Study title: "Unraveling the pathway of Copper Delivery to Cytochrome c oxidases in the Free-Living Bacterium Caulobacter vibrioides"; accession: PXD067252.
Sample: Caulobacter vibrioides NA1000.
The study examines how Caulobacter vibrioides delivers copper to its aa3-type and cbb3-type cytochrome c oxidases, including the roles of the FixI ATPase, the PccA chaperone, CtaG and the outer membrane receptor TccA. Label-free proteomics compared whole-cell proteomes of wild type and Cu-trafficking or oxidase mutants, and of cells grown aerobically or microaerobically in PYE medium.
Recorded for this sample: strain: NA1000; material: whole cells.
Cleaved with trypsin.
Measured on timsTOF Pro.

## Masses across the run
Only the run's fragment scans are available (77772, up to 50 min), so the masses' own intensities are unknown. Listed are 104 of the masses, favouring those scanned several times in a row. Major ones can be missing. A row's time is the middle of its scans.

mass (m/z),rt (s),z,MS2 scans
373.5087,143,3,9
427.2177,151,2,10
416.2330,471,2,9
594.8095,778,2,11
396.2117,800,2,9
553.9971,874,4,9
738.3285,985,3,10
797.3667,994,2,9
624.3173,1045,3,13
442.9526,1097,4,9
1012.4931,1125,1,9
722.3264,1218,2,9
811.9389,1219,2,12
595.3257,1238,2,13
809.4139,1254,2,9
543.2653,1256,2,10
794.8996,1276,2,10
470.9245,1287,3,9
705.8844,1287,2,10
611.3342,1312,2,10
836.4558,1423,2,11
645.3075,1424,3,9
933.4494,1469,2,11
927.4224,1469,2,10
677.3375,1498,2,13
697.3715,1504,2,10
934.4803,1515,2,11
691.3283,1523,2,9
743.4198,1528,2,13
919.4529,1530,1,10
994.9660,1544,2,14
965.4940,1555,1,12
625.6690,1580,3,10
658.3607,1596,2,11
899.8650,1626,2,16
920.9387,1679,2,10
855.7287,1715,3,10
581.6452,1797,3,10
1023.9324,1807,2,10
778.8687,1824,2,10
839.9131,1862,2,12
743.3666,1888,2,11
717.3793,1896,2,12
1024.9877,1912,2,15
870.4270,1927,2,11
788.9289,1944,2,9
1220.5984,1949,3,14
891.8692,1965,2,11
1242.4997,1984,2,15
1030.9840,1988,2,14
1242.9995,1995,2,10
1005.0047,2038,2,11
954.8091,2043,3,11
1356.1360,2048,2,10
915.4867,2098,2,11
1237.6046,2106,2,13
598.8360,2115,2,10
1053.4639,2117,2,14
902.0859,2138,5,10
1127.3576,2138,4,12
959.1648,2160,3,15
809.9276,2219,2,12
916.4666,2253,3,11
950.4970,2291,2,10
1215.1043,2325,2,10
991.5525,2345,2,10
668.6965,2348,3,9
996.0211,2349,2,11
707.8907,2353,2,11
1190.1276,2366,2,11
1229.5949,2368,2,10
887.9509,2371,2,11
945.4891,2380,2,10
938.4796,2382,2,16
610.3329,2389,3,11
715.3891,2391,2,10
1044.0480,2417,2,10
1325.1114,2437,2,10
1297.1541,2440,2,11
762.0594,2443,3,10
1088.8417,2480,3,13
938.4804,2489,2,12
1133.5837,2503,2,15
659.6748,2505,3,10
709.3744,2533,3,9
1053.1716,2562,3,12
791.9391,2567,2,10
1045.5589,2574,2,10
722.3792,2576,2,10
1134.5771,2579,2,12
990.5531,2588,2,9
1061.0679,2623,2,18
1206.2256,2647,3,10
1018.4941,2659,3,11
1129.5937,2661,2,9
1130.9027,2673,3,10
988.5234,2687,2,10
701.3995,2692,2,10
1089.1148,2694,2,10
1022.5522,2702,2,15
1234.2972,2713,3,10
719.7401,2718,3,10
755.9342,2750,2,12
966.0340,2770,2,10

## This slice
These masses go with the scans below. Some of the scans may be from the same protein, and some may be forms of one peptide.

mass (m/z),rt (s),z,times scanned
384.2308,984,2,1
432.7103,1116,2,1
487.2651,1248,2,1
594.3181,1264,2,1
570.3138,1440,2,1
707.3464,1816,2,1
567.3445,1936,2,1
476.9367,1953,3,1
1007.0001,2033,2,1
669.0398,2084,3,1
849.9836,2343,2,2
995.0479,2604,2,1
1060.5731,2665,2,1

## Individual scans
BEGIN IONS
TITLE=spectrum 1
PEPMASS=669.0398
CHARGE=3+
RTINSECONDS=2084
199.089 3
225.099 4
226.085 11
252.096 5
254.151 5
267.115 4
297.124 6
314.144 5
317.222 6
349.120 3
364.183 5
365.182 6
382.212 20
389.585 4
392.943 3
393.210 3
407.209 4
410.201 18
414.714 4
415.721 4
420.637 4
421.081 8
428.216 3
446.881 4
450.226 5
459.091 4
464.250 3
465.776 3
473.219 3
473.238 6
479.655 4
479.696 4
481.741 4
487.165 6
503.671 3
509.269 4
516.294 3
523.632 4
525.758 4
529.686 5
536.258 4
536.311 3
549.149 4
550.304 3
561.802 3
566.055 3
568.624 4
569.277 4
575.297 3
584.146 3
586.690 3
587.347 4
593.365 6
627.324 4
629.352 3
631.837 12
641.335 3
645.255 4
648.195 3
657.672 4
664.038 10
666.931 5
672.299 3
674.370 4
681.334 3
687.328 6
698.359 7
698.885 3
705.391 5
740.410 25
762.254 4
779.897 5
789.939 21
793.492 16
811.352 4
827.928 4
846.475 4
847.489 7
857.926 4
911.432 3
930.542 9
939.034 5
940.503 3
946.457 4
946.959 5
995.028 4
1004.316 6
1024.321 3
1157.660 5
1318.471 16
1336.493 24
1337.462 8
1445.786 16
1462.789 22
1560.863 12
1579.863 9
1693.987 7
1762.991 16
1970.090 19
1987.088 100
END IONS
Fragment matches: 317.222: y3; 593.365: y5; 793.492: y7; 930.542: y8; 465.776: y8++; 1157.660: y10; 740.410: y13++; 789.939: y14++; 846.475: y15++; 1762.991: y16; 939.034: y17++; 314.144: b3; 481.741: b9++; 1462.789: y13-NH3; 1560.863: y14-H2O; 225.099: b2-H2O; 226.085: b2-NH3; 297.124: b3-NH3; 410.201: b4-NH3; 509.269: b5-NH3; 415.721: b8-H2O++; 473.238: b9-NH3++; 641.335: b12-H2O++; 698.359: b13-NH3++; 779.897: b14-NH3++
Peptide: QNAIVANHNLHSLYLIGK
Probability correct: 99%
From: WecG/TagA-family glycosyltransferase HfsJ (hfsJ, A0A0H3C3R6)

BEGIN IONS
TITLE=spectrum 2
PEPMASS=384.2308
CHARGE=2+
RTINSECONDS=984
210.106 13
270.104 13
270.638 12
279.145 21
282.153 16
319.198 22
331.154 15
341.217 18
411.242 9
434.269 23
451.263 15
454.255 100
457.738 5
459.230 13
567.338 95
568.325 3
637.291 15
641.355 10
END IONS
Fragment matches: 454.255: y4; 567.338: y5; 451.263: b4
Peptide: SLLHAAR
Probability correct: 98%
From: HTH LytTR-type domain-containing protein (CC_0551, Q9AAP5)

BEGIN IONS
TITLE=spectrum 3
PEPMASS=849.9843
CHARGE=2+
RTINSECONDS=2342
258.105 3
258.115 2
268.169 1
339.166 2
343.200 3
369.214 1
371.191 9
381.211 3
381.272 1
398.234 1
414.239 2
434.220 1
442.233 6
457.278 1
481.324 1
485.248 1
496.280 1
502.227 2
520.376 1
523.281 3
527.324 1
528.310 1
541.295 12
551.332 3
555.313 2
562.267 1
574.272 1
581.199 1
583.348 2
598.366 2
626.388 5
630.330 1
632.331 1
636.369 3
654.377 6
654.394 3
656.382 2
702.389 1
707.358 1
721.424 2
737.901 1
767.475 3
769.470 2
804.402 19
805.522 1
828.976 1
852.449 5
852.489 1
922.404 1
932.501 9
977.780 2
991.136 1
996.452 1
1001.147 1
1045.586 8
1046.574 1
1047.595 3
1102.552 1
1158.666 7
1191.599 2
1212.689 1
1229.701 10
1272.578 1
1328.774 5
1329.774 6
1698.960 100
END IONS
Fragment matches: 707.358: y6; 804.402: y7; 932.501: y8; 1045.586: y9; 1158.666: y10; 1229.701: y11; 1328.774: y12; 721.424: y13++; 258.105: b3; 371.191: b4; 541.295: b6; 654.377: b7; 767.475: b8; 562.267: y5-NH3; 1212.689: y11-NH3; 656.382: y12-NH3++; 523.281: b6-H2O; 636.369: b7-H2O; 343.200: a4; 626.388: a7; 1698.960: precursor; 502.227: int PQFE; 1329.774: y12 isotope
Peptide: GAELVALIKPQFEAGR
Probability correct: 99%
From: rRNA methylase (CCNA_01385, A0A0H3C7Y8)

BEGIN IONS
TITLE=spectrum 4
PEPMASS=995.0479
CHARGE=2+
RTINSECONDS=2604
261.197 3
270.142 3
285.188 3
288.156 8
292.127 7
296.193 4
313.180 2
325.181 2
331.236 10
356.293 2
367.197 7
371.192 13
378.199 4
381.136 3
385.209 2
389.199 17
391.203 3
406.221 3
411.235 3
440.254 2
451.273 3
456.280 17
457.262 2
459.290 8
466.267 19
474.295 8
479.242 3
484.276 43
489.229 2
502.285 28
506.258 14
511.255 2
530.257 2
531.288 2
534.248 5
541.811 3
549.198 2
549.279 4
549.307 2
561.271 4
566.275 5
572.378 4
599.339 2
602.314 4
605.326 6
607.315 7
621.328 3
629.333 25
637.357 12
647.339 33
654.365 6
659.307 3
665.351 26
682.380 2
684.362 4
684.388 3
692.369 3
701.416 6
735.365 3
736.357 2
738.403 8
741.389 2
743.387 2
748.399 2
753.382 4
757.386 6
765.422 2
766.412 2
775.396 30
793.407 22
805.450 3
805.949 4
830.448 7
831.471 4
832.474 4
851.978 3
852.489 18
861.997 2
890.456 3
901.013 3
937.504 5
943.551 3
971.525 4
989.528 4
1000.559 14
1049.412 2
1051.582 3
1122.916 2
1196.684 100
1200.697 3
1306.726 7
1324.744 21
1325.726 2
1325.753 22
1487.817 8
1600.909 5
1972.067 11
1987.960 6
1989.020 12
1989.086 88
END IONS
Fragment matches: 331.236: y3; 459.290: y4; 572.378: y5; 701.416: y6; 830.448: y7; 943.551: y8; 1000.559: y9; 1196.684: y11; 1324.744: y12; 1487.817: y13; 1600.909: y14; 901.013: y16++; 288.156: b3; 389.199: b4; 502.285: b5; 665.351: b6; 793.407: b7; 890.456: b8; 989.528: b9; 684.388: y6-NH3; 541.811: y10-NH3++; 1306.726: y12-H2O; 654.365: y12-NH3++; 270.142: b3-H2O; 371.192: b4-H2O; 484.276: b5-H2O; 647.339: b6-H2O; 775.396: b7-H2O; 971.525: b9-H2O; 637.357: a6; 1989.086: precursor; 292.127: int YQ; 378.199: int TLY; 506.258: int TLYQ; 1325.753: y12 isotope
Peptide: TSVTLYQPVGLEELQAIK
Probability correct: 99%
From: ADP-ribosylglycohydrolase (CCNA_01939, A0A0H3C947)

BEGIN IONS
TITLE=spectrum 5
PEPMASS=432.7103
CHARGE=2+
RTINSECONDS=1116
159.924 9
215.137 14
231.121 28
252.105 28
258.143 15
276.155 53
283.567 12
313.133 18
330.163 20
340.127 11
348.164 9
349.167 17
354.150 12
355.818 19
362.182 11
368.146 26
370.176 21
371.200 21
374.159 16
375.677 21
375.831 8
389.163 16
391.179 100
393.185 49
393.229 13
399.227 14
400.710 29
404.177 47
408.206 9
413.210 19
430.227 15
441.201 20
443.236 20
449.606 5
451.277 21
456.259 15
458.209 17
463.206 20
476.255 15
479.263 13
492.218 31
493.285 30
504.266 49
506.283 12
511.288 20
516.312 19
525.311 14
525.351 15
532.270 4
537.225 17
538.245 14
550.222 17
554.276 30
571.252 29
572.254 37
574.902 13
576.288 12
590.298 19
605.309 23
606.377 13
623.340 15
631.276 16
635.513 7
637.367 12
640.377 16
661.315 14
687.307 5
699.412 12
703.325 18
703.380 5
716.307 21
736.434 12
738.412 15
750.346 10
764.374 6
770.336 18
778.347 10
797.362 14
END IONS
Fragment matches: 276.155: y2; 391.179: y3; 504.266: y4; 605.309: y5; 258.143: y2-H2O; 374.159: y3-NH3; 571.252: b5-H2O
Peptide: QMTLDEK
Probability correct: 95%
From: Beta-glucosidase (CCNA_01832, A0A0H3C8A9)

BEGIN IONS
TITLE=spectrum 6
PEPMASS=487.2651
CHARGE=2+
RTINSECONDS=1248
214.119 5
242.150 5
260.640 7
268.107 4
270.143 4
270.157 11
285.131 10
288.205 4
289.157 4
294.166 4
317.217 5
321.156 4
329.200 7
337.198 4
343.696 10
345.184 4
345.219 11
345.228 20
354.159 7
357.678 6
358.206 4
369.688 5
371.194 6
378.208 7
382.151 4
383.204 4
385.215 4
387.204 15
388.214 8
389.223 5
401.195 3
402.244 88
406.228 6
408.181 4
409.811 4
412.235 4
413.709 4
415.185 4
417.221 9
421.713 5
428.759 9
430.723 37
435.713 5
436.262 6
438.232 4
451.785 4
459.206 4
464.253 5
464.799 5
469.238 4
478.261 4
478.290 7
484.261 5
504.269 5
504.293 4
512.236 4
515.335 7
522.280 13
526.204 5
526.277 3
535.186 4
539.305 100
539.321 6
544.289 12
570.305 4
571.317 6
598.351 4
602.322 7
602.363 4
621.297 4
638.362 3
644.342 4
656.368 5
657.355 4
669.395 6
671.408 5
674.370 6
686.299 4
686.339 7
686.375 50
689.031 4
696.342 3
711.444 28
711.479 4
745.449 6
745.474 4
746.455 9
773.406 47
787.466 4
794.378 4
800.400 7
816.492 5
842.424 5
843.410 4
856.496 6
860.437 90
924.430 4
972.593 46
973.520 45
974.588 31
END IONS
Fragment matches: 288.205: y2; 345.228: y3; 402.244: y4; 539.305: y5; 270.157: y5++; 686.375: y6; 343.696: y6++; 773.406: y7; 387.204: y7++; 860.437: y8; 430.723: y8++; 686.339: b7; 385.215: y4-NH3; 522.280: y5-NH3; 378.208: y7-H2O++; 842.424: y8-H2O; 843.410: y8-NH3; 421.713: y8-H2O++; 270.143: b3-H2O; 417.221: b4-H2O; 478.261: precursor-H2O++; 973.520: precursor
Peptide: LSSFHGGLR
Probability correct: 99%
From: HTH LytTR-type domain-containing protein (CC_0551, Q9AAP5)

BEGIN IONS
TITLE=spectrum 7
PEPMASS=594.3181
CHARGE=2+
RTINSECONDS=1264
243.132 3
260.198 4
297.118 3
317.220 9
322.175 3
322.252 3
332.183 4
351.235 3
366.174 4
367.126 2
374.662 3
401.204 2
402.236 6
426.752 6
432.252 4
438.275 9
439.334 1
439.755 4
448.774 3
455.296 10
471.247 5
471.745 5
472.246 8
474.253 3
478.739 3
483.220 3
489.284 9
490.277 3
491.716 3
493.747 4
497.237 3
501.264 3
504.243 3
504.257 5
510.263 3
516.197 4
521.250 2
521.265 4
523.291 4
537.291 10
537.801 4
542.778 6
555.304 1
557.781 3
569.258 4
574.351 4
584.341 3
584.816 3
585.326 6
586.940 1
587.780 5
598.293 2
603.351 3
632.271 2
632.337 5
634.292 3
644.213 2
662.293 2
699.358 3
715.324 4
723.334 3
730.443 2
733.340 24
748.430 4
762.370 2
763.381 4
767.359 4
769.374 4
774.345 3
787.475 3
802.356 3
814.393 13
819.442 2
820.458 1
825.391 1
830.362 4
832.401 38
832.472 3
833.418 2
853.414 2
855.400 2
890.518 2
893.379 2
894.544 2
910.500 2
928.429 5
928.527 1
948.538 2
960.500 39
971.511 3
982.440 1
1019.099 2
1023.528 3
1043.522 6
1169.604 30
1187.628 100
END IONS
Fragment matches: 260.198: y2; 317.220: y3; 432.252: y4; 733.340: y7; 832.401: y8; 960.500: y9; 537.291: y10++; 455.296: b4; 584.341: b5; 699.358: b6; 928.429: b9; 521.265: b10++; 472.246: y5-NH3; 715.324: y7-H2O; 814.393: y8-H2O; 471.745: y9-H2O++; 438.275: b4-NH3; 853.414: b8-H2O; 1023.528: b10-H2O; 1187.628: precursor
Peptide: NLKVEDGDGLK
Probability correct: 99%
From: Beta-glucosidase (CCNA_01832, A0A0H3C8A9)

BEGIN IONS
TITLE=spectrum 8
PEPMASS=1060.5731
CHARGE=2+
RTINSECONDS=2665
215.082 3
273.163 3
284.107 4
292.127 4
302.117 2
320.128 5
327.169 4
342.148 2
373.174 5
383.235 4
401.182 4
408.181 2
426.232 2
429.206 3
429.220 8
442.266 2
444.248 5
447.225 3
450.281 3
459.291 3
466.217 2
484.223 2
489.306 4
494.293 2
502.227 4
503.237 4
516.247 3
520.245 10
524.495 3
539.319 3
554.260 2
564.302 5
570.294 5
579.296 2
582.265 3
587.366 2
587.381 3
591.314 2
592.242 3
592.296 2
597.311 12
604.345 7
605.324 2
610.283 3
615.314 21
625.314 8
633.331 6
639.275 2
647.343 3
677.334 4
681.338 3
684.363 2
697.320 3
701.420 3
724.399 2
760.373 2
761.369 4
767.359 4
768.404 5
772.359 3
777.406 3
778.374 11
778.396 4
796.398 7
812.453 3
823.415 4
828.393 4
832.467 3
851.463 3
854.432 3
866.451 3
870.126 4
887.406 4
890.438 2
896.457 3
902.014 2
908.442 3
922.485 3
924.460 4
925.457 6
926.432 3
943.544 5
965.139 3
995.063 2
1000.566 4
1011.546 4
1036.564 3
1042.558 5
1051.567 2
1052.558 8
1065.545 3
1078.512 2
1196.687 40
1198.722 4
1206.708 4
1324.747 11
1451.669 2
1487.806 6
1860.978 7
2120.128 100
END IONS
Compared with scan 4, the neutral mass is about 131.05 Da heavier. Recurring here: scan 4's y4, y6, y8, y9, y11, y12 and y13. Shifted by that mass: that scan's b4 to 520.245 (b5 here), b5 to 633.331 (b6 here), b6 to 796.398 (b7 here), b7 to 924.460 (b8 here).
Fragment matches: 459.291: y4; 701.420: y6; 943.544: y8; 1000.566: y9; 1196.687: y11; 1324.747: y12; 1487.806: y13; 851.463: y15++; 995.063: y18++; 320.128: b3; 520.245: b5; 633.331: b6; 796.398: b7; 924.460: b8; 1860.978: b17; 442.266: y4-NH3; 812.453: y7-H2O; 215.082: b2-H2O; 302.117: b3-H2O; 401.182: b4-H2O; 502.227: b5-H2O; 615.314: b6-H2O; 778.374: b7-H2O; 292.127: a3; 896.457: a8; 1051.567: precursor-H2O++; 2120.128: precursor
Peptide: MTSVTLYQPVGLEELQAIK
Probability correct: 99%
From: ADP-ribosylglycohydrolase (CCNA_01939, A0A0H3C947)

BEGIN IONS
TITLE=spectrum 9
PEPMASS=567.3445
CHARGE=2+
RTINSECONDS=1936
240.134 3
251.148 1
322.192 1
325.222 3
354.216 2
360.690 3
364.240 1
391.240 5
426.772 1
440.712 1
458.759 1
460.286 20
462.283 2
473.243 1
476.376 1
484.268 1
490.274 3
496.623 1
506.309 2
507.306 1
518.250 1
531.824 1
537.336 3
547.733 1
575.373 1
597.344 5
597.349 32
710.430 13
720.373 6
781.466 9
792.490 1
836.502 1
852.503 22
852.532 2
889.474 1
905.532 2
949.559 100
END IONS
Fragment matches: 460.286: y4; 597.349: y5; 710.430: y6; 781.466: y7; 391.240: y7++; 852.503: y8; 949.559: y9; 531.824: y10++; 537.336: b6; 240.134: int PAA; 251.148: int LH; 490.274: int PAALH
Peptide: ALPAALHLATR
Probability correct: 99%
From: rRNA methylase (CCNA_01385, A0A0H3C7Y8)

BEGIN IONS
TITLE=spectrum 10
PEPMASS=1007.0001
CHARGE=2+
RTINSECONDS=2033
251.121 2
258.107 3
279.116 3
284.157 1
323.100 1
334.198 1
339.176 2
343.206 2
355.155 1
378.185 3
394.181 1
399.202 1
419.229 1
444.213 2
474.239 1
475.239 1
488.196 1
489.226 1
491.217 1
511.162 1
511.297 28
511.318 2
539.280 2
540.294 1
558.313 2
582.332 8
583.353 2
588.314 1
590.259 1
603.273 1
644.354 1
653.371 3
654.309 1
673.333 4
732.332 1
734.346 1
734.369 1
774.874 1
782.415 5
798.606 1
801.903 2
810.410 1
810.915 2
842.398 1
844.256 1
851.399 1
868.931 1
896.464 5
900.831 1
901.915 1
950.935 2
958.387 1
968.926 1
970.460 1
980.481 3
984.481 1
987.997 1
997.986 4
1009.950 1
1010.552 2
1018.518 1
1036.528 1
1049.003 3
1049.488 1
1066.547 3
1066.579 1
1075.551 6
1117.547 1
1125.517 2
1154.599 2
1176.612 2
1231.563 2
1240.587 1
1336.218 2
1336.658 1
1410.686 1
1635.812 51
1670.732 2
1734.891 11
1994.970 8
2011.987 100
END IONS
Fragment matches: 343.206: y3; 511.297: y5; 582.332: y6; 653.371: y7; 782.415: y8; 896.464: y9; 1066.579: y11; 1410.686: y14; 1635.812: y16; 1734.891: y17; 279.116: b2; 378.185: b3; 475.239: b4; 732.332: b6; 1117.547: b10; 1231.563: b11; 842.398: b7-H2O; 251.121: a2; 997.986: precursor-H2O++
Peptide: MFVPQEQSGLNEAAPAAPR
Probability correct: 99%
From: WecG/TagA-family glycosyltransferase HfsJ (hfsJ, A0A0H3C3R6)

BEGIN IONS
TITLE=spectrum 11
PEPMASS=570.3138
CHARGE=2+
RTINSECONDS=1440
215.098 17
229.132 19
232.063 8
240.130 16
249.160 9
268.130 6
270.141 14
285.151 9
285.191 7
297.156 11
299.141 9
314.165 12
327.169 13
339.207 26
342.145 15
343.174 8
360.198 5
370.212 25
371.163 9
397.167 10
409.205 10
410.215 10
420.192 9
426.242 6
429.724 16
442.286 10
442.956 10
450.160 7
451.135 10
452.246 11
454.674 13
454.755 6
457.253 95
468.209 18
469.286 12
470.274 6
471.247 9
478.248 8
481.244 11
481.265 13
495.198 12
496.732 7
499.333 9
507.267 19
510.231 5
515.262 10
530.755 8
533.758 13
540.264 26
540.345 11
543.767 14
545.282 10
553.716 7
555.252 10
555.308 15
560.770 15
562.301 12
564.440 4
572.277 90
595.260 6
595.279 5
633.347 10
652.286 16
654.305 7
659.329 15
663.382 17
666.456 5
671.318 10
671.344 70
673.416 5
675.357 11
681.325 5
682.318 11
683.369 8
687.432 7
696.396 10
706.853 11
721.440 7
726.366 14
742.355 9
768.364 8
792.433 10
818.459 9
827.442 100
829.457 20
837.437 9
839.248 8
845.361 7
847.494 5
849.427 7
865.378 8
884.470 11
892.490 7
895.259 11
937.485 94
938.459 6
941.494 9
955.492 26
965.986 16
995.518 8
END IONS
Fragment matches: 360.198: y3; 457.253: y4; 572.277: y5; 671.344: y6; 827.442: y8; 955.492: y9; 478.248: y9++; 370.212: b4; 469.286: b5; 683.369: b7; 343.174: y3-NH3; 555.252: y5-NH3; 327.169: y6-H2O++; 937.485: y9-H2O; 938.459: y9-NH3; 452.246: b5-NH3; 285.191: a3
Peptide: AIQGVVDPQGR
Probability correct: 99%
From: HTH LytTR-type domain-containing protein (CC_0551, Q9AAP5)

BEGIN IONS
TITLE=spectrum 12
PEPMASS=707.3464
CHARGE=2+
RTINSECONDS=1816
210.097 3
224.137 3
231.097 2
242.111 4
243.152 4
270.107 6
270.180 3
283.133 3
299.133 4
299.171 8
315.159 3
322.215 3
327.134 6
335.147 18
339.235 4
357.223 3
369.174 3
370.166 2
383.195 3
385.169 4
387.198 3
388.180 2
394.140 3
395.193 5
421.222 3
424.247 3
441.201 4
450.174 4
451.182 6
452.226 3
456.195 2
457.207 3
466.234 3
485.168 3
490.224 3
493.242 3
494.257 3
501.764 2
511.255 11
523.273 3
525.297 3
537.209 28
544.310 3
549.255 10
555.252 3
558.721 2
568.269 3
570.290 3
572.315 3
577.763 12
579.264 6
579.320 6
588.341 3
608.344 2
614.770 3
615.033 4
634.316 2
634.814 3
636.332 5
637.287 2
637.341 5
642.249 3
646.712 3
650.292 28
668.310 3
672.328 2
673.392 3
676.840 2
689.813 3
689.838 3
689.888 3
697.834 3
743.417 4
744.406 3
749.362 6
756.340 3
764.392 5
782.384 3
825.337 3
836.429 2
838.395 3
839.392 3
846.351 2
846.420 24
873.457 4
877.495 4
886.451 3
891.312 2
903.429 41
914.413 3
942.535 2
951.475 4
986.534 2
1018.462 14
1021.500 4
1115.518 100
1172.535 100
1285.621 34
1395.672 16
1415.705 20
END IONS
Fragment matches: 335.147: y2; 450.174: y3; 537.209: y4; 650.292: y5; 749.362: y6; 846.420: y7; 903.429: y8; 452.226: y8++; 1018.462: y9; 1115.518: y10; 1172.535: y11; 1285.621: y12; 299.171: b4; 511.255: b6; 568.269: b7; 764.392: b9; 549.255: y10-H2O++; 577.763: y11-H2O++; 634.316: y12-H2O++; 224.137: b3-H2O; 493.242: b6-H2O; 270.107: int GPD; 369.174: int DGPV; 383.195: int IGPD; 634.814: y12-H2O++ isotope
Peptide: GAIGPDGPVLSDC(cam)R
Probability correct: 99%
From: HTH LytTR-type domain-containing protein (CC_0551, Q9AAP5)

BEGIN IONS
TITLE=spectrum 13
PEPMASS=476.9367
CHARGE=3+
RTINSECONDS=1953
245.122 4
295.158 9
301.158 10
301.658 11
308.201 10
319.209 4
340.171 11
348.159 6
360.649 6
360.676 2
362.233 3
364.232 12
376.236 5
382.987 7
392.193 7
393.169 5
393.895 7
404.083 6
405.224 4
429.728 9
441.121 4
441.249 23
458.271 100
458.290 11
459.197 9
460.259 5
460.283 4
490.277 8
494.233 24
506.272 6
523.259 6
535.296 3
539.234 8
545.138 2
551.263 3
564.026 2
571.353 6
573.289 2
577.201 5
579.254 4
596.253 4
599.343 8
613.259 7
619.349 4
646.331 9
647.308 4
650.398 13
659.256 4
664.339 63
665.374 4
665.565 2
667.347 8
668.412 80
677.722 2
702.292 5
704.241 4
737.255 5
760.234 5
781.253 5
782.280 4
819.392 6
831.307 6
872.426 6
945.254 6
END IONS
Fragment matches: 458.271: y4; 571.353: y5; 668.412: y6; 364.232: b3; 664.339: b6; 429.728: b8++; 245.122: y2-NH3; 441.249: y4-NH3; 650.398: y6-H2O; 460.259: b4-H2O; 295.158: b5-H2O++; 646.331: b6-H2O; 647.308: b6-NH3; 494.233: int HLNE
Peptide: LHLNEGPPLPVSR
Probability correct: 90%
From: HTH LytTR-type domain-containing protein (CC_0551, Q9AAP5)

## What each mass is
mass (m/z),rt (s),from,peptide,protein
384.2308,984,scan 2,SLLHAAR,HTH LytTR-type domain-containing protein (Q9AAP5)
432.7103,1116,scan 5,QMTLDEK,Beta-glucosidase (A0A0H3C8A9)
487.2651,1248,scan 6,LSSFHGGLR,HTH LytTR-type domain-containing protein (Q9AAP5)
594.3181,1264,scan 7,NLKVEDGDGLK,Beta-glucosidase (A0A0H3C8A9)
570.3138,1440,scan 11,AIQGVVDPQGR,HTH LytTR-type domain-containing protein (Q9AAP5)
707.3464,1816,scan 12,GAIGPDGPVLSDC(cam)R,HTH LytTR-type domain-containing protein (Q9AAP5)
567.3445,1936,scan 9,ALPAALHLATR,rRNA methylase (A0A0H3C7Y8)
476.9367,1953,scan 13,LHLNEGPPLPVSR,HTH LytTR-type domain-containing protein (Q9AAP5)
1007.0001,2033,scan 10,MFVPQEQSGLNEAAPAAPR,hfsJ
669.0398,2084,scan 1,QNAIVANHNLHSLYLIGK,hfsJ
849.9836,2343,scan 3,GAELVALIKPQFEAGR,rRNA methylase (A0A0H3C7Y8)
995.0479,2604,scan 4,TSVTLYQPVGLEELQAIK,ADP-ribosylglycohydrolase (A0A0H3C947)
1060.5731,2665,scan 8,MTSVTLYQPVGLEELQAIK,ADP-ribosylglycohydrolase (A0A0H3C947)

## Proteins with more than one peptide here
- Scans 1 and 10: 2 peptides of WecG/TagA-family glycosyltransferase HfsJ (hfsJ, A0A0H3C3R6). These scans cover residues 1-19 and 59-76 of its 306 residues.
- Scans 2, 6, 11, 12 and 13: 5 peptides of HTH LytTR-type domain-containing protein (CC_0551, Q9AAP5). These scans cover residues 71-95, 171-179, 442-448 and 486-498 of its 521 residues.
- Scans 3 and 9: 2 peptides of rRNA methylase (CCNA_01385, A0A0H3C7Y8). These scans cover residues 160-186 of its 243 residues.
- Scans 4 and 8: 2 peptides of ADP-ribosylglycohydrolase (CCNA_01939, A0A0H3C947). These scans cover residues 1-19 of its 129 residues.
- Scans 5 and 7: 2 peptides of Beta-glucosidase (CCNA_01832, A0A0H3C8A9). These scans cover residues 63-69 and 652-662 of its 762 residues.